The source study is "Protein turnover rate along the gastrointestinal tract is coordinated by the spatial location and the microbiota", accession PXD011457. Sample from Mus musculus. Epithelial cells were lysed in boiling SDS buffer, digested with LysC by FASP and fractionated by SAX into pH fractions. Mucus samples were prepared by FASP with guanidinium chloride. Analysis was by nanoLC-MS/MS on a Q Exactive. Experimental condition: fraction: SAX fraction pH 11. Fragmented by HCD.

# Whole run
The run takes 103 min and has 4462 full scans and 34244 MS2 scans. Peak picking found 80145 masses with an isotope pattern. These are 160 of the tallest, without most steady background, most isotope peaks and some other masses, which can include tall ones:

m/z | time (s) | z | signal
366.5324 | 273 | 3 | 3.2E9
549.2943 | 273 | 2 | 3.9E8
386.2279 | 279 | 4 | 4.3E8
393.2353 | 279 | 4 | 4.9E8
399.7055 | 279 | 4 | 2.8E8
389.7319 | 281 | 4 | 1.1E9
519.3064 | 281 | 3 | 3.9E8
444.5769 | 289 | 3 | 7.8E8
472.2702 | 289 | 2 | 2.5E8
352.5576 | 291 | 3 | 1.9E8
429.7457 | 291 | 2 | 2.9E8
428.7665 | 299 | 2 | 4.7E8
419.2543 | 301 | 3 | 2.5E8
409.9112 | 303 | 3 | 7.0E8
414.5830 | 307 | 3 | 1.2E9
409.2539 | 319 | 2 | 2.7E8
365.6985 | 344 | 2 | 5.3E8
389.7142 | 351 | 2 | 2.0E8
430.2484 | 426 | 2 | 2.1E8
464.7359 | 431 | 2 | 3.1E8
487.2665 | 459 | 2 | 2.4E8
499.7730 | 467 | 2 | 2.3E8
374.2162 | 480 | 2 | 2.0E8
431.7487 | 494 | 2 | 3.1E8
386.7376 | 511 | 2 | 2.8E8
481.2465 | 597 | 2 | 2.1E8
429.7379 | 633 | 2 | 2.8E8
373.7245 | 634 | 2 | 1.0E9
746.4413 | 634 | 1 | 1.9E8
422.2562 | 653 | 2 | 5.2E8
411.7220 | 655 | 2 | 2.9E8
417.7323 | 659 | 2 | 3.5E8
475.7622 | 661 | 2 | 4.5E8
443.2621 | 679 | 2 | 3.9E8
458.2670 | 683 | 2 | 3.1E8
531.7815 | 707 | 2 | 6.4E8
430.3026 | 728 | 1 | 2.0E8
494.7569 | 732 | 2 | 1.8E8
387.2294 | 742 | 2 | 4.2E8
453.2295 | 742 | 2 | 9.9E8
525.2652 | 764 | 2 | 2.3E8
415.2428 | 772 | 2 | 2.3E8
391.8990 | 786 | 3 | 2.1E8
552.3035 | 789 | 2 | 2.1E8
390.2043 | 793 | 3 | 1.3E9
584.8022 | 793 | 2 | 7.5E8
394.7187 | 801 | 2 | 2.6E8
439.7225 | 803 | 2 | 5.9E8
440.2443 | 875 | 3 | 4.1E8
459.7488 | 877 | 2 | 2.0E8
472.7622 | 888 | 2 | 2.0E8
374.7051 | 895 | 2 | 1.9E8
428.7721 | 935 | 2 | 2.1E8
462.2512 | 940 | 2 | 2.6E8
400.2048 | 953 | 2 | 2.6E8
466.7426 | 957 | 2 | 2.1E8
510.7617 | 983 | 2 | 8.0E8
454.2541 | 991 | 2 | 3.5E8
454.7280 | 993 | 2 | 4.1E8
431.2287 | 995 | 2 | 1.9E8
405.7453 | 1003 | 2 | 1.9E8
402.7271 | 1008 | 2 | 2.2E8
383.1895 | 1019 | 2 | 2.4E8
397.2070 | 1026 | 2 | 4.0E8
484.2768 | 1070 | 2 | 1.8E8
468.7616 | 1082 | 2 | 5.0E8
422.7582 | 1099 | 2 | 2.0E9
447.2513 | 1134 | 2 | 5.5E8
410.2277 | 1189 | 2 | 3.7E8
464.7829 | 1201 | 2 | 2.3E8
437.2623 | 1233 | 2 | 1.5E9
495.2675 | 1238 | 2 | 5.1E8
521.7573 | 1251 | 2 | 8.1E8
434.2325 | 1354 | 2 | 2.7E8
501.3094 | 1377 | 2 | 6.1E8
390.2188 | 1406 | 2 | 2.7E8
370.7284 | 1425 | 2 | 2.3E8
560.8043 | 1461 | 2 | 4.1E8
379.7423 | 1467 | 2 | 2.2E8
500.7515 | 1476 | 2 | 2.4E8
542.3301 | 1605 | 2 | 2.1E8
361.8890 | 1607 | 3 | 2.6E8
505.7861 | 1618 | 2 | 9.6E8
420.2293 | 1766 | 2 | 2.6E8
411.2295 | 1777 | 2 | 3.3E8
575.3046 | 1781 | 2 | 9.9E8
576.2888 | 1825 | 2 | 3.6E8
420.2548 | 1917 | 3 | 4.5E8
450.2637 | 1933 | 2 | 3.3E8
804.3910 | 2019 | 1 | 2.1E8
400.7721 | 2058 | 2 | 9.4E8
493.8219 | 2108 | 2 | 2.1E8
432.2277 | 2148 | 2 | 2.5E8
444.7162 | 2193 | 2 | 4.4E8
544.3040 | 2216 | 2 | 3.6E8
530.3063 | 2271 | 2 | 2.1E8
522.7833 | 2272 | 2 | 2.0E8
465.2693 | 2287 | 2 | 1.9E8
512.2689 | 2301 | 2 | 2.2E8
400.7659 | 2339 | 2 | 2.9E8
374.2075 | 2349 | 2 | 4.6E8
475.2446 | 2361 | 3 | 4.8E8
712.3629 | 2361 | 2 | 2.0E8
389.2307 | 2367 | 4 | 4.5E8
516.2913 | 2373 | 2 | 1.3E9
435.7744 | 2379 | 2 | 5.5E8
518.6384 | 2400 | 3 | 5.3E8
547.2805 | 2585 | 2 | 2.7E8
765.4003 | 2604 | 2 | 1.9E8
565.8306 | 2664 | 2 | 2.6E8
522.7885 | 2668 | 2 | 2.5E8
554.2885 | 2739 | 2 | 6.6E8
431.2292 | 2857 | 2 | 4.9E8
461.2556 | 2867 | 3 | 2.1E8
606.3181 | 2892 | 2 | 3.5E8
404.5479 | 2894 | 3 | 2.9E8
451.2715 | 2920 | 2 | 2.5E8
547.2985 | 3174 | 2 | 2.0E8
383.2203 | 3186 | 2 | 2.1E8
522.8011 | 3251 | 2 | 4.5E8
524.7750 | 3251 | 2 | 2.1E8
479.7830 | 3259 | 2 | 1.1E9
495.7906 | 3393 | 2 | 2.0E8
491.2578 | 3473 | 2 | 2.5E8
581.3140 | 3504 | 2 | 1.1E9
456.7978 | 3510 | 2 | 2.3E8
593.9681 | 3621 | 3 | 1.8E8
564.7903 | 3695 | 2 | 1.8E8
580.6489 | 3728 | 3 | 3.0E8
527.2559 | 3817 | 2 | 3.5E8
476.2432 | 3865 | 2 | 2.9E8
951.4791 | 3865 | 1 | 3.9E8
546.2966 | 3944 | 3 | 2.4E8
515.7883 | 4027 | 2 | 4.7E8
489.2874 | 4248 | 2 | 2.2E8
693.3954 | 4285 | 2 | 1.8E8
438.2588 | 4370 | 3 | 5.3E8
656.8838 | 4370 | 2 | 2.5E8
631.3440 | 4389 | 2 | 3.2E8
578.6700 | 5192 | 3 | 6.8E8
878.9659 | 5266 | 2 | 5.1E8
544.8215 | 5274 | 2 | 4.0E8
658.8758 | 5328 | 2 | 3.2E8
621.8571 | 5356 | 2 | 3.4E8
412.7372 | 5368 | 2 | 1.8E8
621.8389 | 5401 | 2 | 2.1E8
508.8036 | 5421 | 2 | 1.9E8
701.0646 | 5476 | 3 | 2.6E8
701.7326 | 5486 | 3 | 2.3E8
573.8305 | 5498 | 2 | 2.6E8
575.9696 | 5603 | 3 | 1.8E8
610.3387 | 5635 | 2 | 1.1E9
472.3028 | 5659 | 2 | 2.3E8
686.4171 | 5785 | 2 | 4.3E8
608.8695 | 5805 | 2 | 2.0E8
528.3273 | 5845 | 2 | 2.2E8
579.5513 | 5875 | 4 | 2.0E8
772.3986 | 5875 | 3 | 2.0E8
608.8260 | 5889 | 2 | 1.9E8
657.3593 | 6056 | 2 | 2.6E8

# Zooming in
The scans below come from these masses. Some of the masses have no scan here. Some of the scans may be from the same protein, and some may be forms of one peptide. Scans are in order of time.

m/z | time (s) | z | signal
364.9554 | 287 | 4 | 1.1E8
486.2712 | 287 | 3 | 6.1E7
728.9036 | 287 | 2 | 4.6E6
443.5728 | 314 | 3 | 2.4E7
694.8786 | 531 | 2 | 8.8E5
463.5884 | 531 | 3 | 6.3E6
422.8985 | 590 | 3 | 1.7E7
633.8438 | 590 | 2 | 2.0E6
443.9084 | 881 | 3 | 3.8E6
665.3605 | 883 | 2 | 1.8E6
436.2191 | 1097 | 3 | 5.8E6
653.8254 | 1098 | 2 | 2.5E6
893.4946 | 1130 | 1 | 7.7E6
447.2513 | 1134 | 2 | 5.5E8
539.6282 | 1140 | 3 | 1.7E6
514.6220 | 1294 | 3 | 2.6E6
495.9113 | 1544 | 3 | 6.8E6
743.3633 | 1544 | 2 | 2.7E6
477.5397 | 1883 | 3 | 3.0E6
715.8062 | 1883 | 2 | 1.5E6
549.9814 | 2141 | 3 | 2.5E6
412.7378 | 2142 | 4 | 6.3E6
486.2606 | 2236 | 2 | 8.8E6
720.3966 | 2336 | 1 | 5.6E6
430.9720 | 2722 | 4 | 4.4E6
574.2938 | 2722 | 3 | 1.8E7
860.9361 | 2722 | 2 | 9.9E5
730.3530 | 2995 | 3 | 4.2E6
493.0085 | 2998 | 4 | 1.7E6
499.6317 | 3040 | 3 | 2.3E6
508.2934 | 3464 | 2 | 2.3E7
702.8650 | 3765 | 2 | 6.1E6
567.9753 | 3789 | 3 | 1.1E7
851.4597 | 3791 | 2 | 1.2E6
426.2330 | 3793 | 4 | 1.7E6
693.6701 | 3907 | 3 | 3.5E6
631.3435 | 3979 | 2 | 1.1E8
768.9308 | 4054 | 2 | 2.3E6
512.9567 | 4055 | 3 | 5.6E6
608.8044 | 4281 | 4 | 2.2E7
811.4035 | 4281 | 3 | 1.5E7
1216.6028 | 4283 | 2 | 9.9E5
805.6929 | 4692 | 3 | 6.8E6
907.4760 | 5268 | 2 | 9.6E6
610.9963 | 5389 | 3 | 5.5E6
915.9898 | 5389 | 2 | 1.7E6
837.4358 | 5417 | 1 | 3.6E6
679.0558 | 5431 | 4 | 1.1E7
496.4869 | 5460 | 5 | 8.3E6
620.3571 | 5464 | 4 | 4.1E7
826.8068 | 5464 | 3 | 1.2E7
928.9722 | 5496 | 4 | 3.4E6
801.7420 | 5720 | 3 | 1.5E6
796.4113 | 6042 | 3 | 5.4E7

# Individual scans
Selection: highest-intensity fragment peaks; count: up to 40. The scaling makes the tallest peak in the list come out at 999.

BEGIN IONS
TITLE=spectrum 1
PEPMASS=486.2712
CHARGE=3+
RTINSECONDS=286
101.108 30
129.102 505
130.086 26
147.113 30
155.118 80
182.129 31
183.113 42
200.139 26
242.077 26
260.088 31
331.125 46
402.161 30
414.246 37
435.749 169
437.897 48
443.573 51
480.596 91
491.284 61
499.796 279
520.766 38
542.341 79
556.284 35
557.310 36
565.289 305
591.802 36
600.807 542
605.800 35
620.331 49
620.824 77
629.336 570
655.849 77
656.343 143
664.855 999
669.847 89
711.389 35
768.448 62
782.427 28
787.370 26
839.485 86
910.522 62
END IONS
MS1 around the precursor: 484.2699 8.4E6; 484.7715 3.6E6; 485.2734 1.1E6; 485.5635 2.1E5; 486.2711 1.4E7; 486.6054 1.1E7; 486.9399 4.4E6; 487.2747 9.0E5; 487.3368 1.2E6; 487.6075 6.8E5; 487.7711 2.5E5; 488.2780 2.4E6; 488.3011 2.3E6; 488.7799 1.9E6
What each peak is:
- a1, 101.108
- y1-18, 129.102
- y1-17, 130.086
- y1, 147.113
- b2-18, 182.129
- b2-17, 183.113
- b2, 200.139
- int GSD-18, 242.077
- int GSD, 260.088
- int AGSD, 331.125
- y14^3+, 443.573
- precursor-17^3+, 480.596
- y10-17^2+, 491.284
- y10^2+, 499.796
- y5, 542.341
- y11^2+, 557.310
- b13^2+, 620.331
- y13-17^2+, 620.824
- y13^2+, 629.336
- b14^2+, 655.849
- y14-17^2+, 656.343
- y14^2+, 664.855
- y7-17, 768.448
- y8-17, 839.485
- y9-17, 910.522
Sequence: KAGSDAAASRPRAAK, near certain, 99%
Source protein: Large ribosomal subunit protein eL6 (Rpl6, P47911)

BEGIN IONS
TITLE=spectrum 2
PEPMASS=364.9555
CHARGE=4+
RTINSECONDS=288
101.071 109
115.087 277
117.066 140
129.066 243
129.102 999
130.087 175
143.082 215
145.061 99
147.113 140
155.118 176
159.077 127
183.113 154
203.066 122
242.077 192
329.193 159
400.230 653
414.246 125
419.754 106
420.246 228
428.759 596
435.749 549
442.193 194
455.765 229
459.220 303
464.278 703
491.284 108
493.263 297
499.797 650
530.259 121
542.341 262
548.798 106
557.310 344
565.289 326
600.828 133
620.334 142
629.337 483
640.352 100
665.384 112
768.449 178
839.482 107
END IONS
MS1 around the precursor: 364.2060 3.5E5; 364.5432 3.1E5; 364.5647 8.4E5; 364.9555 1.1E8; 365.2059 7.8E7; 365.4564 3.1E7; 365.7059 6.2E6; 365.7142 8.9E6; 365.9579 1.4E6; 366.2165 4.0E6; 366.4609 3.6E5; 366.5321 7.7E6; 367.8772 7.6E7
The same neutral mass as scan 1, in a different charge state and at about the same time. The peaks in common include scan 1's b13^2+, y1, y5, y10^2+, y11^2+ and y13^2+.
What each peak is:
- int AG-28, 101.071
- int AA-28, 115.087
- int GS-28, 117.066
- int AG, 129.066
- y1-18, 129.102
- y1-17, 130.087
- int AA, 143.082
- int GS, 145.061
- y1, 147.113
- int AS, 159.077
- b2-17, 183.113
- int SD, 203.066
- y8-18^2+, 419.754
- y8-17^2+, 420.246
- y8^2+, 428.759
- b5-17, 442.193
- y9-17^2+, 455.765
- b5, 459.220
- y9^2+, 464.278
- y10-17^2+, 491.284
- y10^2+, 499.797
- b6, 530.259
- y5, 542.341
- y11-17^2+, 548.798
- y11^2+, 557.310
- y12^2+, 600.828
- b13^2+, 620.334
- y13^2+, 629.337
- y7-17, 768.449
- y8-17, 839.482
Sequence: KAGSDAAASRPRAAK, near certain, 99%
Source protein: Large ribosomal subunit protein eL6 (Rpl6, P47911)

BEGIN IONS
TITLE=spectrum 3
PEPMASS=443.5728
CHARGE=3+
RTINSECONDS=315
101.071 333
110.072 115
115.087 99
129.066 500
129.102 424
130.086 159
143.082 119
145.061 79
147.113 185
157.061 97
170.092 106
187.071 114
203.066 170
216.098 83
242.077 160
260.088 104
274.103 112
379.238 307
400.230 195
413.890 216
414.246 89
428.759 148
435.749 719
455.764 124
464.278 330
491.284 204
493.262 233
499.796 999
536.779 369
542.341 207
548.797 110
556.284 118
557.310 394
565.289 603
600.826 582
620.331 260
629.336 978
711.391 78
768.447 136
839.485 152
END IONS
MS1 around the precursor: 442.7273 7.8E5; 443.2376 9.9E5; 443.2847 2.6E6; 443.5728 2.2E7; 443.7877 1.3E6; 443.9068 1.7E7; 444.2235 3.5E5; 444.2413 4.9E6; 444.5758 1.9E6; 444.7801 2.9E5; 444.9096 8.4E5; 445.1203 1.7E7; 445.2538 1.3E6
Compared with scan 1, the neutral mass is about 128.10 Da lighter. Recurring here: scan 1's y1, y5, y10^2+, y11^2+ and y13^2+. Shifted by that mass, divided by the ion's charge: scan 1's b13^2+ to 556.284 (b12^2+ here).
What each peak is:
- a2, 101.071
- int AA-28, 115.087
- b2, 129.066
- y1-18, 129.102
- y1-17, 130.086
- int AA, 143.082
- int GS, 145.061
- y1, 147.113
- int DA, 187.071
- int SD, 203.066
- b3, 216.098
- int GSD-18, 242.077
- int GSD, 260.088
- int SDA, 274.103
- y8^2+, 428.759
- y9-17^2+, 455.764
- y9^2+, 464.278
- y10-17^2+, 491.284
- y10^2+, 499.796
- y5, 542.341
- y11-17^2+, 548.797
- b12^2+, 556.284
- y11^2+, 557.310
- y12^2+, 600.826
- y13-18^2+, 620.331
- y13^2+, 629.336
- y7-17, 768.447
- y8-17, 839.485
Sequence: AGSDAAASRPRAAK, near certain, 99%
Source protein: Large ribosomal subunit protein eL6 (Rpl6, P47911)

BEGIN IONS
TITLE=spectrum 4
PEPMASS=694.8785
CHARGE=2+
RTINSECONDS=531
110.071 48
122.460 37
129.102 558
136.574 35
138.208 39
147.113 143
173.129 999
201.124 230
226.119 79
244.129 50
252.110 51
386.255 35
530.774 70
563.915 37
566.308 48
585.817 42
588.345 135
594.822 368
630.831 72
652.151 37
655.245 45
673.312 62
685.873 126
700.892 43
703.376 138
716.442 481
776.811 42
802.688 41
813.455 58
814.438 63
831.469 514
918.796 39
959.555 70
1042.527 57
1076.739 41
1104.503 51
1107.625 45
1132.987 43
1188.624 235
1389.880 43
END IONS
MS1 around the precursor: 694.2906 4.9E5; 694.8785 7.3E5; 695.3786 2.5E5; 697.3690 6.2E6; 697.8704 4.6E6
What each peak is:
- y1-18, 129.102
- y1, 147.113
- a2, 173.129
- b2, 201.124
- int DK, 244.129
- y11^2+, 566.308
- y12-18^2+, 585.817
- y12^2+, 594.822
- b7, 673.312
- precursor-18^2+, 685.873
- y7, 716.442
- y8-18, 813.455
- y8-17, 814.438
- y8, 831.469
- y9, 959.555
- y12, 1188.624
Sequence: TVGGDKN[+0.9840]GGTRVVK, very likely, 90%
Source protein: Large ribosomal subunit protein eL6 (Rpl6, P47911)

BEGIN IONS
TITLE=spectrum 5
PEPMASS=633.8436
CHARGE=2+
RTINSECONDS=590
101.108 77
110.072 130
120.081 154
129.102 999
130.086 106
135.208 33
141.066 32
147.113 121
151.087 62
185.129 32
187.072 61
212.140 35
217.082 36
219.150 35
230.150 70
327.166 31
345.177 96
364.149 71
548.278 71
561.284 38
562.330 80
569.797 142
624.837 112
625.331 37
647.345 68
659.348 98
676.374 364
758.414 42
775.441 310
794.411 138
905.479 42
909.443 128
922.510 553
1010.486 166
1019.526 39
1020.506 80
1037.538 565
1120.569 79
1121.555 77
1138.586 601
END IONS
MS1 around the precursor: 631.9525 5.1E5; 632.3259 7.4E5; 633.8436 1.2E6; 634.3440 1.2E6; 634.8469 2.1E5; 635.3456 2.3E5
What each peak is:
- a1, 101.108
- imm F, 120.081
- y1-18, 129.102
- y1-17, 130.086
- y1, 147.113
- b2-18, 212.140
- int TD, 217.082
- b2, 230.150
- b3-18, 327.166
- b3, 345.177
- int TDF, 364.149
- y10-17^2+, 561.284
- y5, 562.330
- y10^2+, 569.797
- precursor-18^2+, 624.837
- precursor-17^2+, 625.331
- y6-17, 659.348
- y6, 676.374
- y7-17, 758.414
- y7, 775.441
- y8-17, 905.479
- y8, 922.510
- y9-18, 1019.526
- y9-17, 1020.506
- y9, 1037.538
- b10, 1120.569
- y10-17, 1121.555
- y10, 1138.586
Sequence: KTDFVNSRTAK, near certain, 99%
Source protein: Plakophilin-2 (Pkp2, Q9CQ73)

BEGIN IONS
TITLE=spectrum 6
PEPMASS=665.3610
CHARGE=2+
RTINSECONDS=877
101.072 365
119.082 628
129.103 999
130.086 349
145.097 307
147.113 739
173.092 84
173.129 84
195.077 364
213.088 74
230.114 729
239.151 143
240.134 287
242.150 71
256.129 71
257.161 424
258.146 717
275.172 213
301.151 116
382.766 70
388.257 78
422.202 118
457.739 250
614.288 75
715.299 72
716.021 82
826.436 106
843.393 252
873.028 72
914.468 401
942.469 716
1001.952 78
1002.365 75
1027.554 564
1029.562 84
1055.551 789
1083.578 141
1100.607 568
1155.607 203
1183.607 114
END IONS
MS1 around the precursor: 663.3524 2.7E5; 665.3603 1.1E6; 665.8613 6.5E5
What each peak is:
- imm Q, 101.072
- y1-18, 129.103
- y1-17, 130.086
- y1, 147.113
- b2-17, 213.088
- b2, 230.114
- int IQ, 242.150
- y2-18, 257.161
- y2-17, 258.146
- y2, 275.172
- b3, 301.151
- y3, 388.257
- b7^2+, 422.202
- b7, 843.393
- a8, 914.468
- b8, 942.469
- a9, 1027.554
- y8, 1029.562
- b9, 1055.551
- y9-17, 1083.578
- y9, 1100.607
- a10, 1155.607
- b10, 1183.607
Sequence: TQAQEREVIQK, near certain, 99%
Source protein: AP-1 complex subunit gamma-like 2 (Ap1g2, O88512)

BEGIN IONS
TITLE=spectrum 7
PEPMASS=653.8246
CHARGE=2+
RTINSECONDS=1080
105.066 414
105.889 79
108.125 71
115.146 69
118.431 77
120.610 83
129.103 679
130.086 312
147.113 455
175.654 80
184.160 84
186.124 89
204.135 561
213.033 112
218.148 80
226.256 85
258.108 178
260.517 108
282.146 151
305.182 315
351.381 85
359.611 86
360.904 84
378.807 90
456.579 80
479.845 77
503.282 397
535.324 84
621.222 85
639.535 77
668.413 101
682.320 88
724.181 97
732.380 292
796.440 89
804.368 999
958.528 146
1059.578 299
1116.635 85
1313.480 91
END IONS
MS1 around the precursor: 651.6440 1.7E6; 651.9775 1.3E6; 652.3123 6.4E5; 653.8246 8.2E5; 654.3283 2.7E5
What each peak is:
- y1-18, 129.103
- y1-17, 130.086
- y1, 147.113
- y2-18, 186.124
- y2, 204.135
- y3, 305.182
- y5, 503.282
- b7, 804.368
- y9, 958.528
- y10, 1059.578
Sequence: SC[+57.0215]TLARDPTTGK, near certain, 98%
Source protein: Poly(U)-binding-splicing factor PUF60 (Puf60, Q3UEB3)

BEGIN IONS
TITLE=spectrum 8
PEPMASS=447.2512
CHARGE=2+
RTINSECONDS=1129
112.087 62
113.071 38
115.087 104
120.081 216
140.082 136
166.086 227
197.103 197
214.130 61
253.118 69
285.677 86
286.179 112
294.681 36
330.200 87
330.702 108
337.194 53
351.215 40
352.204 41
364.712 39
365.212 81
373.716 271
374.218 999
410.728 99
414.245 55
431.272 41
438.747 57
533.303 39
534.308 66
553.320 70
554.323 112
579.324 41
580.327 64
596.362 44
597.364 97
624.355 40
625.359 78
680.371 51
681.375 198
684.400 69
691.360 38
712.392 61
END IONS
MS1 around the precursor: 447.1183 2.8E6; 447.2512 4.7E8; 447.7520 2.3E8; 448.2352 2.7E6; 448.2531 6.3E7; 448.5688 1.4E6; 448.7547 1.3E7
What each peak is:
- imm R-17, 112.087
- imm F, 120.081
- y1, 166.086
- b2-17, 197.103
- b2, 214.130
- y2, 253.118
- b5^2+, 285.677
- b7^2+, 364.712
- b4, 414.245
- b5-17, 553.320
- y5, 579.324
- b6-17, 624.355
- y6, 680.371
Sequence: GRTVRASF, near certain, 99%
Source protein: Carbonic anhydrase 1 (Ca1, P13634)

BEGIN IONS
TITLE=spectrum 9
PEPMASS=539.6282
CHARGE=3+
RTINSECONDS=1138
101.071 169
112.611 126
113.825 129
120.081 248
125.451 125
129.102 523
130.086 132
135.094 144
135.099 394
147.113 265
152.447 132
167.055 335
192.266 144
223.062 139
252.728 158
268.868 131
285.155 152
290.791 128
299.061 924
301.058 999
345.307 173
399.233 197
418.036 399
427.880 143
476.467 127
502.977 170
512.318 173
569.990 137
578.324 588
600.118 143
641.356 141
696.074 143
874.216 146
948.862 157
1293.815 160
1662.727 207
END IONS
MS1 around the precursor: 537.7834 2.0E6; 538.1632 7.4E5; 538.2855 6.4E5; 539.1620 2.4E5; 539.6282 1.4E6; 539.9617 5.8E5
What each peak is:
- imm Q, 101.071
- y1-18, 129.102
- y1-17, 130.086
- y1, 147.113
- b3, 399.233
- b4, 512.318
- y5, 578.324
- b5, 641.356
Sequence: LREIEQNGVTRSSK, very likely, 90%
Source protein: Transmembrane and coiled-coil domain protein 3 (Tmcc3, Q8R310)

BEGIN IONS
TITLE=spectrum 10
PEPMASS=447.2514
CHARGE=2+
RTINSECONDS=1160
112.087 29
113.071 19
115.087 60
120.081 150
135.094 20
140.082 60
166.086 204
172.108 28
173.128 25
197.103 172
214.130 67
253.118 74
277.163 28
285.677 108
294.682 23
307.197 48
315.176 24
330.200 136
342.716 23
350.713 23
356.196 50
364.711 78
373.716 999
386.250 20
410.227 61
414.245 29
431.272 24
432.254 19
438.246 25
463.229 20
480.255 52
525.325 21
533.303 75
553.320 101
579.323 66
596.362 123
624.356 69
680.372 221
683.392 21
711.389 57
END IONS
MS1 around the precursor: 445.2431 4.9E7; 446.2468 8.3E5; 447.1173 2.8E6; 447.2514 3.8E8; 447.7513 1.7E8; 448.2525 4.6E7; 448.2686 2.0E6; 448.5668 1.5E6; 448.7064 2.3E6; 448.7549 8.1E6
Same precursor as scan 8. Recurring here: that scan's b2, b4, b5^2+, b7^2+, y1, y2, y5 and y6.
What each peak is:
- imm R-17, 112.087
- imm F, 120.081
- y1, 166.086
- b2-17, 197.103
- b2, 214.130
- y2, 253.118
- b5-17^2+, 277.163
- b5^2+, 285.677
- b3, 315.176
- b7-17^2+, 356.196
- b7^2+, 364.711
- a4, 386.250
- y7-17^2+, 410.227
- b4, 414.245
- precursor-18^2+, 438.246
- y4-17, 463.229
- y4, 480.255
- b5-17, 553.320
- y5, 579.323
- b6-17, 624.356
- y6, 680.372
- b7-17, 711.389
Sequence: GRTVRASF, near certain, 99%
Source protein: Carbonic anhydrase 1 (Ca1, P13634)

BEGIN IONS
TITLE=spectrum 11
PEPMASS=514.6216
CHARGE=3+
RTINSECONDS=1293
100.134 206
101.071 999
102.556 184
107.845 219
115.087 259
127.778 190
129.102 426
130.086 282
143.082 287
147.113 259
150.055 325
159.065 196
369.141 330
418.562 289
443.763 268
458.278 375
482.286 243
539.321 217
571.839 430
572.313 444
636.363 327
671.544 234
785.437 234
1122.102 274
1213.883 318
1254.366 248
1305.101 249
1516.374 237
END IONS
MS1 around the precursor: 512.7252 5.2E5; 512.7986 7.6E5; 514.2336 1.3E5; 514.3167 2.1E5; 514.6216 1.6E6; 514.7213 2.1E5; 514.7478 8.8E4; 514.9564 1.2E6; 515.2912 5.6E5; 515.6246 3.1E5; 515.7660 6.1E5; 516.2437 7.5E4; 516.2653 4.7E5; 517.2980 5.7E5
What each peak is:
- imm Q, 101.071
- a2, 115.087
- y1-18, 129.102
- y1-17, 130.086
- b2, 143.082
- y1, 147.113
- y8^2+, 458.278
- y10^2+, 571.839
- y11^2+, 636.363
- y7-17, 785.437
Sequence: AAQEQVLNASRARK, very likely, 90%
Source protein: DnaJ homolog subfamily C member 2 (Dnajc2, P54103)

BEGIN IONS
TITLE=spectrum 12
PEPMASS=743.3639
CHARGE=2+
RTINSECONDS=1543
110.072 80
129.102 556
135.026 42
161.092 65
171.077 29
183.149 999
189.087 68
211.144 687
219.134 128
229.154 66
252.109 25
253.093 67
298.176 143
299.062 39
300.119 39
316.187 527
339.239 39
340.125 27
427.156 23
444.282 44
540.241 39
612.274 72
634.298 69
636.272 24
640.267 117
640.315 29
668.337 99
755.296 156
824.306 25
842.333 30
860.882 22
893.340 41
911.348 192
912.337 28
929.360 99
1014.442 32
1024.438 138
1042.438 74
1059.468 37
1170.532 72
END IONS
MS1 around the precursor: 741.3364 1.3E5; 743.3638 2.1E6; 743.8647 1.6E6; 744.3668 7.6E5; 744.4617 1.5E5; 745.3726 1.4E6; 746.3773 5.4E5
What each peak is:
- imm H, 110.072
- a2, 161.092
- b2-18, 171.077
- int PL-28, 183.149
- b2, 189.087
- int PL, 211.144
- y2, 219.134
- int NH, 252.109
- int HD, 253.093
- y3-18, 298.176
- b3-18, 300.119
- y3, 316.187
- int LKP, 339.239
- int HDS, 340.125
- int HDSS, 427.156
- y4, 444.282
- a6, 612.274
- b12^2+, 634.298
- b6, 640.267
- y12-18^2+, 640.315
- b7, 755.296
- b8, 842.333
- b9-18, 911.348
- b9-17, 912.337
- b9, 929.360
- a10, 1014.442
- b10-18, 1024.438
- b10, 1042.438
- b11, 1170.532
Sequence: TSEANHDSSLKPLS, near certain, 99%
Source protein: Carbonic anhydrase 1 (Ca1, P13634)

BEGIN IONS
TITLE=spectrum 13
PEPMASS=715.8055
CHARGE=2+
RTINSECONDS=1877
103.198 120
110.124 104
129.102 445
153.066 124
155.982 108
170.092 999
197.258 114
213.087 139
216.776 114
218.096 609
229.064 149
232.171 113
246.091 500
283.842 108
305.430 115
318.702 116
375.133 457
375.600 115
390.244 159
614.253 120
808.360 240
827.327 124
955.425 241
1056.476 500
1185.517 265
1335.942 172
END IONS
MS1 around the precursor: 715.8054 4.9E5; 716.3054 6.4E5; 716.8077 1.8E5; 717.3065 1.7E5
What each peak is:
- y1-18, 129.102
- a2, 218.096
- b2-17, 229.064
- b2, 246.091
- b3, 375.133
- y3, 390.244
- y6, 808.360
- y7, 955.425
- y8, 1056.476
- y9, 1185.517
Sequence: NMETFC[+57.0215]EESRK, near certain, 99%
Source protein: Leucine--tRNA ligase, cytoplasmic (Lars1, Q8BMJ2)

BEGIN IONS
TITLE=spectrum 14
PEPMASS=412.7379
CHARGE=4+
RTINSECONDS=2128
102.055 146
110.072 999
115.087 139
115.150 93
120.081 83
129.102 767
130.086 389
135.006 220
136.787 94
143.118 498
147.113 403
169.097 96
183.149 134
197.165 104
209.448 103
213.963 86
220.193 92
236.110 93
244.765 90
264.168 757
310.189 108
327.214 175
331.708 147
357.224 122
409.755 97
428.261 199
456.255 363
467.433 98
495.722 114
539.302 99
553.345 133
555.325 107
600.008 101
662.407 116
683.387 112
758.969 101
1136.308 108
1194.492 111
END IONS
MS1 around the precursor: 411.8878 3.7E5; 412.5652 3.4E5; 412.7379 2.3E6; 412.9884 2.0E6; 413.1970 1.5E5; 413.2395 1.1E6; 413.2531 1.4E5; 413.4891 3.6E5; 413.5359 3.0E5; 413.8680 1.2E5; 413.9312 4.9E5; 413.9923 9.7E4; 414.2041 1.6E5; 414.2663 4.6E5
What each peak is:
- imm E, 102.055
- imm H, 110.072
- y1-18, 129.102
- y1-17, 130.086
- a2, 143.118
- y1, 147.113
- b3-17, 310.189
- b3, 327.214
- y7-18^2+, 409.755
- a4, 428.261
- b4, 456.255
- int PRLVS, 553.345
- b5, 555.325
- b6, 683.387
Sequence: GLREVQEPRLVSHK, very likely, 90%
Source protein: Guanylin (Guca2a, P33680)

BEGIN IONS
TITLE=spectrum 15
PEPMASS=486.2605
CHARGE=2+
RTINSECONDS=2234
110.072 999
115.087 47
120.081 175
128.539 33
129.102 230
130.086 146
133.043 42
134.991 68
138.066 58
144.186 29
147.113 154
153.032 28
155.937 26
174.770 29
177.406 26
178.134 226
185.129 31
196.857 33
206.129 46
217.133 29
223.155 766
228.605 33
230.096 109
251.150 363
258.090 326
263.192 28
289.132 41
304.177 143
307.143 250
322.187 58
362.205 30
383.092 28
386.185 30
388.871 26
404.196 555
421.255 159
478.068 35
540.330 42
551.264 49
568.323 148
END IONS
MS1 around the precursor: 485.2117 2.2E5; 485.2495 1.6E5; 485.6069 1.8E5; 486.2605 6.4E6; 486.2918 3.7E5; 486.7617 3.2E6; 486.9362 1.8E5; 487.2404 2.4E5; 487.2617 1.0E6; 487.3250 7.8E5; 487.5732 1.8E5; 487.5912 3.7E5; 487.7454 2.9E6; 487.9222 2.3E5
What each peak is:
- imm H, 110.072
- imm F, 120.081
- y1-18, 129.102
- y1-17, 130.086
- imm C(cam), 133.043
- y1, 147.113
- int IA, 185.129
- a2, 223.155
- int PC[+57.0215]-28, 230.096
- b2, 251.150
- int PC[+57.0215], 258.090
- y2-18, 289.132
- b3-18, 304.177
- y2, 307.143
- b3, 322.187
- y3-18, 386.185
- y3, 404.196
- b4, 421.255
- a5, 540.330
- y4, 551.264
- b5, 568.323
Sequence: HIAVFPC[+57.0215]K, near certain, 99%
Source protein: Eukaryotic translation initiation factor 5B (Eif5b, Q05D44)

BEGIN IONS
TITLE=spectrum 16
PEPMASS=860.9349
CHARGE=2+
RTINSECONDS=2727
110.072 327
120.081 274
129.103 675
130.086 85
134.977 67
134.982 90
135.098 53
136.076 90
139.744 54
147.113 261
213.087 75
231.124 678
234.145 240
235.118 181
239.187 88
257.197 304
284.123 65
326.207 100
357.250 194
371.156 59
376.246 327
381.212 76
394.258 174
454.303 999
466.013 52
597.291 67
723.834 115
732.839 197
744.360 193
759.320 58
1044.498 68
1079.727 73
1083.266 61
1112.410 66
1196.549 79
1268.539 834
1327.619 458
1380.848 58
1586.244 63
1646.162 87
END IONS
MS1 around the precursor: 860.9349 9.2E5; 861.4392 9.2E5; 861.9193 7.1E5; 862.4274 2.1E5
What each peak is:
- imm H, 110.072
- imm F, 120.081
- y1-18, 129.103
- y1-17, 130.086
- y1, 147.113
- int PD, 213.087
- y2, 234.145
- int HP, 235.118
- b2-18, 239.187
- b2, 257.197
- int PDA, 284.123
- int PDAS, 371.156
- b3-18, 376.246
- y3, 381.212
- b3, 394.258
- y5, 597.291
- y13-18^2+, 723.834
- y13^2+, 732.839
- y6, 744.360
- y9, 1044.498
- y12, 1327.619
Sequence: KKHPDASVNFSEFSK, near certain, 99%
Source protein: High mobility group protein B1 (Hmgb1, P63158)

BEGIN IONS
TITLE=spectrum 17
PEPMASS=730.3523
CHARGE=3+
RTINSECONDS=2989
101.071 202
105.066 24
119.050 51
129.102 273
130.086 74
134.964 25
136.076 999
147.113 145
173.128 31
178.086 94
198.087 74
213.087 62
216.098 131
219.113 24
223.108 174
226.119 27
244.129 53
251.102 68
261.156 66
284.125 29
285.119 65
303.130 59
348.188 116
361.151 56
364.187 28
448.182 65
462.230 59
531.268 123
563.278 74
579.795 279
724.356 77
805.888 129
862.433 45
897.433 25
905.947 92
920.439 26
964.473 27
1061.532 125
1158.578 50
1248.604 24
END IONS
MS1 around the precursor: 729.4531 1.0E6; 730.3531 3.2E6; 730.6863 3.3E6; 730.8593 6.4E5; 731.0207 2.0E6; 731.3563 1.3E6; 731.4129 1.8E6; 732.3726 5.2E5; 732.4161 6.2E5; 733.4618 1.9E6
What each peak is:
- imm Q, 101.071
- y1-18, 129.102
- y1-17, 130.086
- imm Y, 136.076
- y1, 147.113
- int SQ-18, 198.087
- int SQ, 216.098
- a2, 223.108
- y2-17, 244.129
- b2, 251.102
- y2, 261.156
- int SQS-18, 285.119
- int SQS, 303.130
- y3, 348.188
- b3-18, 361.151
- int SIY, 364.187
- b4-18, 448.182
- y4, 462.230
- y5, 563.278
- y12^2+, 724.356
- y13^2+, 805.888
- y14^2+, 862.433
- y15-17^2+, 897.433
- y15^2+, 905.947
Sequence: YSQSIYMQNRNIQTNSNK, near certain, 99%
Source protein: Plakophilin-2 (Pkp2, Q9CQ73)

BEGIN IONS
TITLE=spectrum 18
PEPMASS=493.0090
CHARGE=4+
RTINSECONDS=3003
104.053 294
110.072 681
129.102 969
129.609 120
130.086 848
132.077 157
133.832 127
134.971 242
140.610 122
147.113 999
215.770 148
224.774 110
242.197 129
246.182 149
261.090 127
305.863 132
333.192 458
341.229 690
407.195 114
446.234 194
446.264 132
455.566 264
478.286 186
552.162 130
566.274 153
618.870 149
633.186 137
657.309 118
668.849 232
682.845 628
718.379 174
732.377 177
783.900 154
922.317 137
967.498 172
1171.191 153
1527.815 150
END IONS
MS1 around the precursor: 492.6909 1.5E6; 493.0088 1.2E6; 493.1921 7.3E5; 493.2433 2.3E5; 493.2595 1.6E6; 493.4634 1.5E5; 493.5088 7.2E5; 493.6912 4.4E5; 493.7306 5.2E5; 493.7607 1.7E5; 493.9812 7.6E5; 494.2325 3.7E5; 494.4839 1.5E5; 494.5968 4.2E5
What each peak is:
- imm M, 104.053
- imm H, 110.072
- y1-18, 129.102
- y1-17, 130.086
- y1, 147.113
- a2, 242.197
- y2, 246.182
- int ME, 261.090
- b3, 341.229
- b11^3+, 455.566
- b4, 478.286
- b11^2+, 682.845
- b12^2+, 732.377
Sequence: RLAHC[+57.0215]EELRAQVMEVK, very likely, 90%
Source protein: Eukaryotic translation initiation factor 5B (Eif5b, Q05D44)

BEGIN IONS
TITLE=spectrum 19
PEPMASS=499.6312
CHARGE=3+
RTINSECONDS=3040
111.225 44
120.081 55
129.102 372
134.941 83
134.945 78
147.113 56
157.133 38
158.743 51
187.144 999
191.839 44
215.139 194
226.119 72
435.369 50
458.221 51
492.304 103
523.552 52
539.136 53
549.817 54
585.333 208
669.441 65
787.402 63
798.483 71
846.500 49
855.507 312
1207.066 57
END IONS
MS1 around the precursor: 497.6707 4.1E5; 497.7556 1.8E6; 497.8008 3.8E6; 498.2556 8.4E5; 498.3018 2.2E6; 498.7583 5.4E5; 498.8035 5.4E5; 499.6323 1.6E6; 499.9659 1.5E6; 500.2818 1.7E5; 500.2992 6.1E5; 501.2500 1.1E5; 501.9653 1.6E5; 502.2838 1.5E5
What each peak is:
- y1-18, 129.102
- y1, 147.113
- a2, 187.144
- b2, 215.139
- y9^2+, 492.304
- y10^2+, 549.817
- y11^2+, 585.333
- y6, 669.441
- y7, 798.483
- y8, 855.507
Sequence: TLLADKGEIRVGPK, near certain, 99%
Source protein: Metastasis-associated protein MTA3 (Mta3, Q924K8)

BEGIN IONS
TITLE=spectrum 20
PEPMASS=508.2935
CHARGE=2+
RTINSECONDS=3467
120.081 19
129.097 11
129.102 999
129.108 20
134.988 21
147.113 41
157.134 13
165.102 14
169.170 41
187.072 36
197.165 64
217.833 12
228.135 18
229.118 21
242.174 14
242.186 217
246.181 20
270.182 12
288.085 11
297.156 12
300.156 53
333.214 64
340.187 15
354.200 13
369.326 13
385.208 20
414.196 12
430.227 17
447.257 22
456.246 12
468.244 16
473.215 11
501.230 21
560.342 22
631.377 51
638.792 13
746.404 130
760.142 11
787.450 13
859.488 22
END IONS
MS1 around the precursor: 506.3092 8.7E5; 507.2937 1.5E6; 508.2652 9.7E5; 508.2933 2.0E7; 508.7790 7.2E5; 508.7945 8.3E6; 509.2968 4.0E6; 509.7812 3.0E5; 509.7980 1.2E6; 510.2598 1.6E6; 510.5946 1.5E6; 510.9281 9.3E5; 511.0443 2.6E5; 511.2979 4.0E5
What each peak is:
- a1, 129.102
- y1, 147.113
- int DA, 187.072
- int LN, 228.135
- int LD, 229.118
- a2, 242.186
- y2, 246.181
- b2, 270.182
- int LDA, 300.156
- y3, 333.214
- b3, 385.208
- int DALN, 414.196
- y4-17, 430.227
- y4, 447.257
- b4, 456.246
- y5, 560.342
- y6, 631.377
- y7, 746.404
- y8, 859.488
Sequence: [+57.0215]-VLDALNSVK, very likely, 90%
Source protein: Carbonic anhydrase 1 (Ca1, P13634)

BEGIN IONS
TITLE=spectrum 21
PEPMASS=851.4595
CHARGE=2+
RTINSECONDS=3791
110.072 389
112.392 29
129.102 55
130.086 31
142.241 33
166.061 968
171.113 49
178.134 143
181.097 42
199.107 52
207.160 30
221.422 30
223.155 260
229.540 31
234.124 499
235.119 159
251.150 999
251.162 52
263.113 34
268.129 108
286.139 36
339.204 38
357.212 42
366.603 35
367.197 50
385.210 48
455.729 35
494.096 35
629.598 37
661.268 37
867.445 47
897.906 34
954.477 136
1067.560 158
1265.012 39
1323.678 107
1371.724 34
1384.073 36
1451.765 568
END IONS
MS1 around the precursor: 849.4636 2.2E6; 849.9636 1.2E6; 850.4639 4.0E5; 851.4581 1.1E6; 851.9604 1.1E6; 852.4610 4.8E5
What each peak is:
- imm H, 110.072
- y1-18, 129.102
- y1-17, 130.086
- int PT-28, 171.113
- int PT-18, 181.097
- int PT, 199.107
- a2, 223.155
- int HP, 235.119
- b2, 251.150
- int PTS-18, 268.129
- int PTS, 286.139
- int VISG, 357.212
- y7, 867.445
- y8, 954.477
- y9, 1067.560
- y13, 1451.765
Sequence: IHPTSVISGYRLAC[+57.0215]K, very likely, 90%
Source protein: T-complex protein 1 subunit alpha (Tcp1, P11983)

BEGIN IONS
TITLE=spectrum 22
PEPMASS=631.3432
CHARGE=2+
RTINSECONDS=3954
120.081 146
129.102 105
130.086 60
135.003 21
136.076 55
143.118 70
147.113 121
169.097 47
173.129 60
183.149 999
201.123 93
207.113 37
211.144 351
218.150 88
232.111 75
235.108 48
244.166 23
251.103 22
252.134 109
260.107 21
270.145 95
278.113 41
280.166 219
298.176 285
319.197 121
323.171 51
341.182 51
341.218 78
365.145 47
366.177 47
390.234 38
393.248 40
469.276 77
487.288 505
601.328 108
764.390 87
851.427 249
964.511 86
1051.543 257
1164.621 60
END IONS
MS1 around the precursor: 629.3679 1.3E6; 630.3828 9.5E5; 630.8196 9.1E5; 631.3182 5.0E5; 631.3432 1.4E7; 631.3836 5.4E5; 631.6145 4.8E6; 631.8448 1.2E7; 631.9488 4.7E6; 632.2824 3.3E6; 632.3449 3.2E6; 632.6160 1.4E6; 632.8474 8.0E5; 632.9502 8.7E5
What each peak is:
- y1-18, 129.102
- y1-17, 130.086
- imm Y, 136.076
- y1, 147.113
- int PA, 169.097
- a2, 183.149
- y2-17, 201.123
- b2, 211.144
- y2, 218.150
- int SY, 251.103
- int PAT-18, 252.134
- int PAT, 270.145
- int YN, 278.113
- b3-18, 280.166
- b3, 298.176
- y3, 319.197
- int PATA, 341.182
- int SYN, 365.145
- y4, 390.234
- b4-18, 393.248
- y5-18, 469.276
- y5, 487.288
- y6, 601.328
- y7, 764.390
- y8, 851.427
- y9, 964.511
- y10, 1051.543
- y11, 1164.621
Sequence: PLSISYNPATAK, near certain, 99%
Source protein: Carbonic anhydrase 1 (Ca1, P13634)

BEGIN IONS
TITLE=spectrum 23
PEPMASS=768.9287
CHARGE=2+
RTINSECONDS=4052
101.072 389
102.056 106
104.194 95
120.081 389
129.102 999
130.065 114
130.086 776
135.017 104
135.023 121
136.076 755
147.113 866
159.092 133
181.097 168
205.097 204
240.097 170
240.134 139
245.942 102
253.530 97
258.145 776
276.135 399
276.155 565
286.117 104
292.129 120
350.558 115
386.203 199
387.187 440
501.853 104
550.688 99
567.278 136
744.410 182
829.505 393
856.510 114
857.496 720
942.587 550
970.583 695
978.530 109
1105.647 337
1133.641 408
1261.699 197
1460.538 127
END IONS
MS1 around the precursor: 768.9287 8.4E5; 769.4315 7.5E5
What each peak is:
- imm Q, 101.072
- imm E, 102.056
- imm F, 120.081
- y1-18, 129.102
- y1-17, 130.086
- imm Y, 136.076
- y1, 147.113
- b2, 205.097
- y2-18, 258.145
- b3, 276.135
- y2, 276.155
- int YQ, 292.129
- y3-18, 386.203
- y3-17, 387.187
- y4, 567.278
- b7, 744.410
- a8, 829.505
- b8, 857.496
- a9, 942.587
- b9, 970.583
- a10, 1105.647
- b10, 1133.641
- b11, 1261.699
Sequence: FGAVNRVIIYQEK, near certain, 99%
Source protein: Poly(U)-binding-splicing factor PUF60 (Puf60, Q3UEB3)

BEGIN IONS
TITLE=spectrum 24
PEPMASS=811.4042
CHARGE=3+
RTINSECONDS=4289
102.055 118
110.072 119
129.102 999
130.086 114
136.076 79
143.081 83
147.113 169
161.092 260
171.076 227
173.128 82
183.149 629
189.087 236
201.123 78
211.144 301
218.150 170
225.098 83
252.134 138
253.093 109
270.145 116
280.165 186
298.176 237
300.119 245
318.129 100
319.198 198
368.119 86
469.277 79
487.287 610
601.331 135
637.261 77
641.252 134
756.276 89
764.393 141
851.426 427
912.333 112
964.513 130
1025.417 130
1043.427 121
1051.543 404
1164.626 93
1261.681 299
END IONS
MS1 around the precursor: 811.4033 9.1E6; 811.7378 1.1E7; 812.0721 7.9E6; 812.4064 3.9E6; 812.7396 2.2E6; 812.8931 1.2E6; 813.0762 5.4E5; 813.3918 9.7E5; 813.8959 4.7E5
Relative to scan 22, the neutral mass is about 1170.52 Da heavier. Shared peaks include scan 22's y3, y5, y6, y7, y8, y9, y10 and y11.
What each peak is:
- imm E, 102.055
- imm H, 110.072
- y1-18, 129.102
- y1-17, 130.086
- imm Y, 136.076
- y1, 147.113
- a2, 161.092
- b2-18, 171.076
- int PL-28, 183.149
- b2, 189.087
- y2-17, 201.123
- int PL, 211.144
- y2, 218.150
- int N[+0.9840]H-28, 225.098
- int PAT-18, 252.134
- int N[+0.9840]H, 253.093
- int PAT, 270.145
- int PLS-18, 280.165
- int PLS, 298.176
- b3-18, 300.119
- b3, 318.129
- y3, 319.198
- int N[+0.9840]HD, 368.119
- y5-18, 469.277
- y5, 487.287
- y6, 601.331
- b6, 641.252
- b7, 756.276
- y7, 764.393
- y8, 851.426
- b9-18, 912.333
- y9, 964.513
- b10-18, 1025.417
- b10, 1043.427
- y10, 1051.543
- y11, 1164.626
- y12, 1261.681
Sequence: TSEAN[+0.9840]HDSSLKPLSISYNPATAK, very likely, 95%
Source protein: Carbonic anhydrase 1 (Ca1, P13634)

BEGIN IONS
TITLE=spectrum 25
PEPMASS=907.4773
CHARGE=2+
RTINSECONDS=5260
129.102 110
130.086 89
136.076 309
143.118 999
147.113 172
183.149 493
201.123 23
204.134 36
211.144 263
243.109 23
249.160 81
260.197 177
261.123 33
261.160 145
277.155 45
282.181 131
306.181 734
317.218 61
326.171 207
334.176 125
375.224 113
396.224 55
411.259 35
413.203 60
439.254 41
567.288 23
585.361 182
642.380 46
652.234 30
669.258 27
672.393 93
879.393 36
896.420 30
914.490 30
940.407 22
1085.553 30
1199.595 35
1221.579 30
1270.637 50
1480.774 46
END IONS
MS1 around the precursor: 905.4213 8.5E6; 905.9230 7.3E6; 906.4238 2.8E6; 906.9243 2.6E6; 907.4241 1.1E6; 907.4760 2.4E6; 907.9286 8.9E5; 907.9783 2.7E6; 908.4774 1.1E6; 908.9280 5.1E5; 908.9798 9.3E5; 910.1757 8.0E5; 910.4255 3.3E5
What each peak is:
- y1-18, 129.102
- y1-17, 130.086
- imm Y, 136.076
- a1, 143.118
- y1, 147.113
- int PI-28, 183.149
- int PI, 211.144
- int NQ, 243.109
- y2, 260.197
- int YP, 261.123
- int PIA, 282.181
- a2, 306.181
- int PID, 326.171
- b2, 334.176
- y3, 375.224
- int PIAN, 396.224
- int SPID, 413.203
- int PIDI, 439.254
- int PIANGN, 567.288
- y5, 585.361
- y6, 672.393
- y8, 914.490
- y10, 1085.553
- y11, 1199.595
- y12, 1270.637
- y14, 1480.774
Sequence: [+57.0215]-LYPIANGNNQSPIDIK, likely, 75%
Source protein: Carbonic anhydrase 1 (Ca1, P13634), if the peptide is right

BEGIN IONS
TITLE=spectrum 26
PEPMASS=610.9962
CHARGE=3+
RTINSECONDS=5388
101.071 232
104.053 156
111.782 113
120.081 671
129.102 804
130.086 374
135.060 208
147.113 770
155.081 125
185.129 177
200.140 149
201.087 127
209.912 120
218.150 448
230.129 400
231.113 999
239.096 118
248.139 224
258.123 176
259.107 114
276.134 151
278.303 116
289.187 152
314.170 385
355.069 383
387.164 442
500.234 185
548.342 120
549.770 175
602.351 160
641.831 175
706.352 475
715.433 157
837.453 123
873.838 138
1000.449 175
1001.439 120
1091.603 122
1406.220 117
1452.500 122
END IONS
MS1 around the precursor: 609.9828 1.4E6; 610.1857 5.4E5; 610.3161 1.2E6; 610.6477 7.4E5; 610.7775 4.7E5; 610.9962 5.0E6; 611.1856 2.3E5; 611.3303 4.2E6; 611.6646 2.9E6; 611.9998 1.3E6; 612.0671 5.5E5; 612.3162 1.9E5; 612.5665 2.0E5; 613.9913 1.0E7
What each peak is:
- a1, 101.071
- imm F, 120.081
- y1-18, 129.102
- y1-17, 130.086
- y1, 147.113
- int LA, 185.129
- y2-18, 200.140
- int AE, 201.087
- y2, 218.150
- a2, 248.139
- b2-18, 258.123
- b2-17, 259.107
- b2, 276.134
- y3, 289.187
- int LAE, 314.170
- b3-17, 387.164
- b8-18^2+, 500.234
- b9-18^2+, 549.770
- y6, 602.351
- b11-18^2+, 641.831
- b12-18^2+, 706.352
- y7, 715.433
- b8-17, 1000.449
Sequence: QFQAERQEVLAELAAK, very likely, 90%
Source protein: Alanine aminotransferase 1 (Gpt, Q8QZR5)

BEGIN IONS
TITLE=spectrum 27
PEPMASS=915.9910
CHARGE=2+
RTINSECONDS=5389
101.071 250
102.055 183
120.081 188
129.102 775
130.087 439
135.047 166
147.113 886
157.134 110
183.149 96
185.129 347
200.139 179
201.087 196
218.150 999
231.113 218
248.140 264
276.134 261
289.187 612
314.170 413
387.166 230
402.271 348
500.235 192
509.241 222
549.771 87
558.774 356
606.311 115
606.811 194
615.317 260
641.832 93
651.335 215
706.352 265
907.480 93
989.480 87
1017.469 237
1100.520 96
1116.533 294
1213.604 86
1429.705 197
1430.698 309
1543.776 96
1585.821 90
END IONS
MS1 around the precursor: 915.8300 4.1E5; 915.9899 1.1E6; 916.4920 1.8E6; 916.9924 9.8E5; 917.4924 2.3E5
Same neutral mass as scan 26, at another charge and at about the same time. Shared peaks include scan 26's b2, y1, y2 and y3.
What each peak is:
- a1, 101.071
- imm E, 102.055
- imm F, 120.081
- y1-18, 129.102
- y1-17, 130.087
- y1, 147.113
- int LA-28, 157.134
- int LA, 185.129
- y2-18, 200.139
- int AE, 201.087
- y2, 218.150
- a2, 248.140
- b2, 276.134
- y3, 289.187
- int LAE, 314.170
- b3-17, 387.166
- y4, 402.271
- b8-18^2+, 500.235
- b8^2+, 509.241
- b9-18^2+, 549.771
- b9^2+, 558.774
- b10-18^2+, 606.311
- b10^2+, 615.317
- b11-18^2+, 641.832
- b12-18^2+, 706.352
- precursor-17^2+, 907.480
- a8, 989.480
- b8, 1017.469
- b9, 1116.533
- b12, 1429.705
- b12 isotope, 1430.698
Sequence: QFQAERQEVLAELAAK, near certain, 99%
Source protein: Alanine aminotransferase 1 (Gpt, Q8QZR5)

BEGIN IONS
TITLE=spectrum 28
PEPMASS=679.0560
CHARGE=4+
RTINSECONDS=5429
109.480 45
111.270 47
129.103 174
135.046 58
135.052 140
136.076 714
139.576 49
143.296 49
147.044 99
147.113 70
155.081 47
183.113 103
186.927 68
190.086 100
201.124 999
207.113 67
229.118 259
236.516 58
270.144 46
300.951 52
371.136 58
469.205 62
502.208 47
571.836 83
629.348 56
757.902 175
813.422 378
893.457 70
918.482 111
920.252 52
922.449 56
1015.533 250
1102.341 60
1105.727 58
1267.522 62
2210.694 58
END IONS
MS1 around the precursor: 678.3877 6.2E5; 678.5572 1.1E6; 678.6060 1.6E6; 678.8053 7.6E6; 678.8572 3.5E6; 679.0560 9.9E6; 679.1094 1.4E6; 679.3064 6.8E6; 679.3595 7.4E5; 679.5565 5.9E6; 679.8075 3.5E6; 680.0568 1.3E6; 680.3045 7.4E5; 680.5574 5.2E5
What each peak is: none made
Sequence: not identified

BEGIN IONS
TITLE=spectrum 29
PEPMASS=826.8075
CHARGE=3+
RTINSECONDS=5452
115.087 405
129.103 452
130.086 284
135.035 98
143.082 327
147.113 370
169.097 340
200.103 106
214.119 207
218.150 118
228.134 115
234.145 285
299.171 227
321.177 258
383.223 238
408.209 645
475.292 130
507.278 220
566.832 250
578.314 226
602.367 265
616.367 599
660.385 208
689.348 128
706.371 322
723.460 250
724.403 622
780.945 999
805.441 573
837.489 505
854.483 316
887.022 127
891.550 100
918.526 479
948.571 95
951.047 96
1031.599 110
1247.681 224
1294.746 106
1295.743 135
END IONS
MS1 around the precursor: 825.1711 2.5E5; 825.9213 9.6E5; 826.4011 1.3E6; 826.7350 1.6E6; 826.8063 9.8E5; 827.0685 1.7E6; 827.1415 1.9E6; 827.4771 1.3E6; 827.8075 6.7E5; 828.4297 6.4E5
What each peak is:
- a2, 115.087
- y1-18, 129.103
- y1-17, 130.086
- b2, 143.082
- y1, 147.113
- int AP, 169.097
- int QA, 200.103
- b3, 214.119
- int VQ, 228.134
- y2, 234.145
- int VQA, 299.171
- y3, 321.177
- y4, 408.209
- y5, 507.278
- b12^2+, 566.832
- y6, 578.314
- b13^2+, 616.367
- y7-17, 689.348
- y7, 706.371
- b7, 723.460
- b15^2+, 724.403
- b16^2+, 780.945
- y8, 805.441
- b17^2+, 837.489
- b18^2+, 887.022
- b9, 891.550
- y9, 918.526
- b10, 948.571
- b19^2+, 951.047
- y12, 1247.681
Sequence: AAAPRKKPAGPSVSELIVQAVSSSK, near certain, 99%
Source protein: Histone H1.1 (H1-1, P43275)

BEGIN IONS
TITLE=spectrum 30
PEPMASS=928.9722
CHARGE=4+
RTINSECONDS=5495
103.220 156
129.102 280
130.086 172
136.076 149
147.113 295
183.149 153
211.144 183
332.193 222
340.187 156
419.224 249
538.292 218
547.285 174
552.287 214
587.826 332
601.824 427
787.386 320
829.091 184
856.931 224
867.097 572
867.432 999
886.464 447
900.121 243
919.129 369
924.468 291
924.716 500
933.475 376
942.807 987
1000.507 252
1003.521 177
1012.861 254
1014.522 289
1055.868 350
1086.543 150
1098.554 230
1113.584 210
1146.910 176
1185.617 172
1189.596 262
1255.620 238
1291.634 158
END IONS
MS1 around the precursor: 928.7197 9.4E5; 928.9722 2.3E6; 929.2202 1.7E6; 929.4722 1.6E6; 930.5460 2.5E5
What each peak is: none made
Sequence: not identified

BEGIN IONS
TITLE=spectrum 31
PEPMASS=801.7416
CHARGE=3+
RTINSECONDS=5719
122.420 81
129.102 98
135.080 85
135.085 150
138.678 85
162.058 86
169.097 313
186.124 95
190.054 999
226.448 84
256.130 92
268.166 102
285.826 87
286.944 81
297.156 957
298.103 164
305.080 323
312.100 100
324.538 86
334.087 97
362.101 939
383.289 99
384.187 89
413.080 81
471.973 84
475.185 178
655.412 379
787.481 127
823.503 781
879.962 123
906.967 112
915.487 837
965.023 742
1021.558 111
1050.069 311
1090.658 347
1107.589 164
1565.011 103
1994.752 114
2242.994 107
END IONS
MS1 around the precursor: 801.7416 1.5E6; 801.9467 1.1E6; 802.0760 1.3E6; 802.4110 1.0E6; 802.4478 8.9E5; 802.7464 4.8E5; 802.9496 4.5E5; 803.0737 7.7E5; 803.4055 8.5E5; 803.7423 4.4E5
What each peak is:
- y1-18, 129.102
- a1, 162.058
- b1, 190.054
- b3-64, 298.103
- b2, 305.080
- b3, 362.101
- b4, 475.185
- y14^2+, 879.962
- y15-17^2+, 906.967
- y15^2+, 915.487
- y16^2+, 965.023
- y17^2+, 1021.558
- y18^2+, 1050.069
- y19^2+, 1107.589
Sequence: [+42.0106]-M[+15.9949]DGLVAQC[+57.0215]SARLLQQEREIK, very likely, 90%
Source protein: Arginine--tRNA ligase, cytoplasmic (Rars1, Q9D0I9)

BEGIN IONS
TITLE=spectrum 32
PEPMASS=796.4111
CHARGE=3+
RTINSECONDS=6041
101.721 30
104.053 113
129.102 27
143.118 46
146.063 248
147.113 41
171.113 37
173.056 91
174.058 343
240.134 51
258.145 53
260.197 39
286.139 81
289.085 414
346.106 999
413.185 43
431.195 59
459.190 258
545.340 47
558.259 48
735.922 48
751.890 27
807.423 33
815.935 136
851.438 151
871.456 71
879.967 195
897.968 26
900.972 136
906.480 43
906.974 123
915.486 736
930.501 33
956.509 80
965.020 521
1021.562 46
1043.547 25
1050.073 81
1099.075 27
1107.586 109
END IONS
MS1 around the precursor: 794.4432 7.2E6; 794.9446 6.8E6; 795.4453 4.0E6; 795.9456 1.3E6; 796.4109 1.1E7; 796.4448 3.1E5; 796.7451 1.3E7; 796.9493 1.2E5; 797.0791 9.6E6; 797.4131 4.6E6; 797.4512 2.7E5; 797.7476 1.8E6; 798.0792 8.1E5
Compared with scan 31, this peptide measures about 15.99 Da lighter. The peaks in common include scan 31's y14^2+, y15^2+, y16^2+, y17^2+, y18^2+ and y19^2+. Shifted by that mass: that scan's b1 to 174.058, b2 to 289.085, b3 to 346.106, b4 to 459.190.
What each peak is:
- imm M, 104.053
- y1-18, 129.102
- int GL-28, 143.118
- a1, 146.063
- y1, 147.113
- int GL, 171.113
- int DG, 173.056
- b1, 174.058
- y2, 260.197
- int DGL, 286.139
- b2, 289.085
- b3, 346.106
- a4, 431.195
- b4, 459.190
- y4, 545.340
- b5, 558.259
- y12^2+, 735.922
- y13-17^2+, 807.423
- y13^2+, 815.935
- y14-17^2+, 871.456
- y14^2+, 879.967
- y15-18^2+, 906.480
- y15-17^2+, 906.974
- y15^2+, 915.486
- y7, 930.501
- y16-17^2+, 956.509
- y16^2+, 965.020
- y17^2+, 1021.562
- y18^2+, 1050.073
- y19-17^2+, 1099.075
- y19^2+, 1107.586
Sequence: [+42.0106]-MDGLVAQC[+57.0215]SARLLQQEREIK, near certain, 99%
Source protein: Arginine--tRNA ligase, cytoplasmic (Rars1, Q9D0I9)

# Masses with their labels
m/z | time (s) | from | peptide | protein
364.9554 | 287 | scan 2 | KAGSDAAASRPRAAK | Rpl6
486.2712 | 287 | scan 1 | KAGSDAAASRPRAAK | Rpl6
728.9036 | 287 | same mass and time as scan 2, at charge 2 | KAGSDAAASRPRAAK | Rpl6
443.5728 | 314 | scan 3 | AGSDAAASRPRAAK | Rpl6
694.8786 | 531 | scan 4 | TVGGDKN[+0.9840]GGTRVVK | Rpl6
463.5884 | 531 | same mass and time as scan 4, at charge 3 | TVGGDKN[+0.9840]GGTRVVK | Rpl6
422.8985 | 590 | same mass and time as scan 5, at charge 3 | KTDFVNSRTAK | Pkp2
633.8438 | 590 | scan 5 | KTDFVNSRTAK | Pkp2
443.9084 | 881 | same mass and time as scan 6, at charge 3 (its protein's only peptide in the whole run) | TQAQEREVIQK | Ap1g2 (rests on one peptide)
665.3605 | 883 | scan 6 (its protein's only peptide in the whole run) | TQAQEREVIQK | Ap1g2 (rests on one peptide)
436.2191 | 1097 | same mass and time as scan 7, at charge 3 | SC[+57.0215]TLARDPTTGK | Puf60
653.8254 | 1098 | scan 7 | SC[+57.0215]TLARDPTTGK | Puf60
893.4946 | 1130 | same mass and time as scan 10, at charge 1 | GRTVRASF | Ca1
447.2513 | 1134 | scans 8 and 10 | GRTVRASF | Ca1
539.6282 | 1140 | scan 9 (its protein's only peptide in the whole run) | LREIEQNGVTRSSK | Tmcc3 (rests on one peptide)
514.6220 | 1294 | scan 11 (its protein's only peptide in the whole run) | AAQEQVLNASRARK | Dnajc2 (rests on one peptide)
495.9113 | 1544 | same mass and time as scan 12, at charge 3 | TSEANHDSSLKPLS | Ca1
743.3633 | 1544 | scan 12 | TSEANHDSSLKPLS | Ca1
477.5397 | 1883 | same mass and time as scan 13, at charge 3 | NMETFC[+57.0215]EESRK | Lars1
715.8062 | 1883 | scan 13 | NMETFC[+57.0215]EESRK | Lars1
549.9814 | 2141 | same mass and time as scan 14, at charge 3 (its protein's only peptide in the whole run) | GLREVQEPRLVSHK | Guca2a (rests on one peptide)
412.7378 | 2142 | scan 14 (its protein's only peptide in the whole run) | GLREVQEPRLVSHK | Guca2a (rests on one peptide)
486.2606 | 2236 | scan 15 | HIAVFPC[+57.0215]K | Eif5b
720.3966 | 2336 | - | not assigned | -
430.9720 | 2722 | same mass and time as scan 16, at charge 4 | KKHPDASVNFSEFSK | Hmgb1
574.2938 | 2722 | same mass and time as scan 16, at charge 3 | KKHPDASVNFSEFSK | Hmgb1
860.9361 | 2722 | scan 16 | KKHPDASVNFSEFSK | Hmgb1
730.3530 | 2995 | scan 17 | YSQSIYMQNRNIQTNSNK | Pkp2
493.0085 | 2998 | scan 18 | RLAHC[+57.0215]EELRAQVMEVK | Eif5b
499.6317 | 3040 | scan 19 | TLLADKGEIRVGPK | Mta3
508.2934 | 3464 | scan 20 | [+57.0215]-VLDALNSVK | Ca1
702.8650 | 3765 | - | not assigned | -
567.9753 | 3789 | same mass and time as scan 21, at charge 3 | IHPTSVISGYRLAC[+57.0215]K | Tcp1
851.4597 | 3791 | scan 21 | IHPTSVISGYRLAC[+57.0215]K | Tcp1
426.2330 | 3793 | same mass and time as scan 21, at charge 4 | IHPTSVISGYRLAC[+57.0215]K | Tcp1
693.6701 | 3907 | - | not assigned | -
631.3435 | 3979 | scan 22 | PLSISYNPATAK | Ca1
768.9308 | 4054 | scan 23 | FGAVNRVIIYQEK | Puf60
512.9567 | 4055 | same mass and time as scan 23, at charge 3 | FGAVNRVIIYQEK | Puf60
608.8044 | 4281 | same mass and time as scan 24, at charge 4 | TSEAN[+0.9840]HDSSLKPLSISYNPATAK | Ca1
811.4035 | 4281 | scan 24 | TSEAN[+0.9840]HDSSLKPLSISYNPATAK | Ca1
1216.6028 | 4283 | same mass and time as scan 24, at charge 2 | TSEAN[+0.9840]HDSSLKPLSISYNPATAK | Ca1
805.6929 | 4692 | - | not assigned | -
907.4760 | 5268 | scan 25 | [+57.0215]-LYPIANGNNQSPIDIK (uncertain) | Ca1, if the peptide is right
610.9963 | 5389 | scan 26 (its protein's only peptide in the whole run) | QFQAERQEVLAELAAK | Gpt (rests on one peptide)
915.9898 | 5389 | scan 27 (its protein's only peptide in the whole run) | QFQAERQEVLAELAAK | Gpt (rests on one peptide)
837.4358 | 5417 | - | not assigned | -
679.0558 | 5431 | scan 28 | not assigned | -
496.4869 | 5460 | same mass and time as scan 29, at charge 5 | AAAPRKKPAGPSVSELIVQAVSSSK | H1-1
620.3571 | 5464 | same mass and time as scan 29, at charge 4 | AAAPRKKPAGPSVSELIVQAVSSSK | H1-1
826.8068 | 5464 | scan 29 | AAAPRKKPAGPSVSELIVQAVSSSK | H1-1
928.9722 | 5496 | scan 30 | not assigned | -
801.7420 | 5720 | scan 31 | [+42.0106]-M[+15.9949]DGLVAQC[+57.0215]SARLLQQEREIK | Rars1
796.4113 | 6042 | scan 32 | [+42.0106]-MDGLVAQC[+57.0215]SARLLQQEREIK | Rars1

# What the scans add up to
- Scans 1, 2, 3 and 4: 3 peptides of Large ribosomal subunit protein eL6 (Rpl6, P47911). These scans cover residues 18-32 and 103-116 of its 296 residues.
- Scans 5 and 17: 2 peptides of Plakophilin-2 (Pkp2, Q9CQ73). These scans cover residues 540-557 and 778-788 of its 795 residues.
- Scans 7 and 23: 2 peptides of Poly(U)-binding-splicing factor PUF60 (Puf60, Q3UEB3). These scans cover residues 259-270 and 495-507 of its 564 residues.
- Scans 8, 10, 12, 20, 22 and 24: 5 peptides of Carbonic anhydrase 1 (Ca1, P13634). These scans cover residues 36-58, 161-169 and 254-261 of its 261 residues. Scan 25 may belong here too.
- Scans 15 and 18: 2 peptides of Eukaryotic translation initiation factor 5B (Eif5b, Q05D44). These scans cover residues 845-860 and 1082-1089 of its 1216 residues.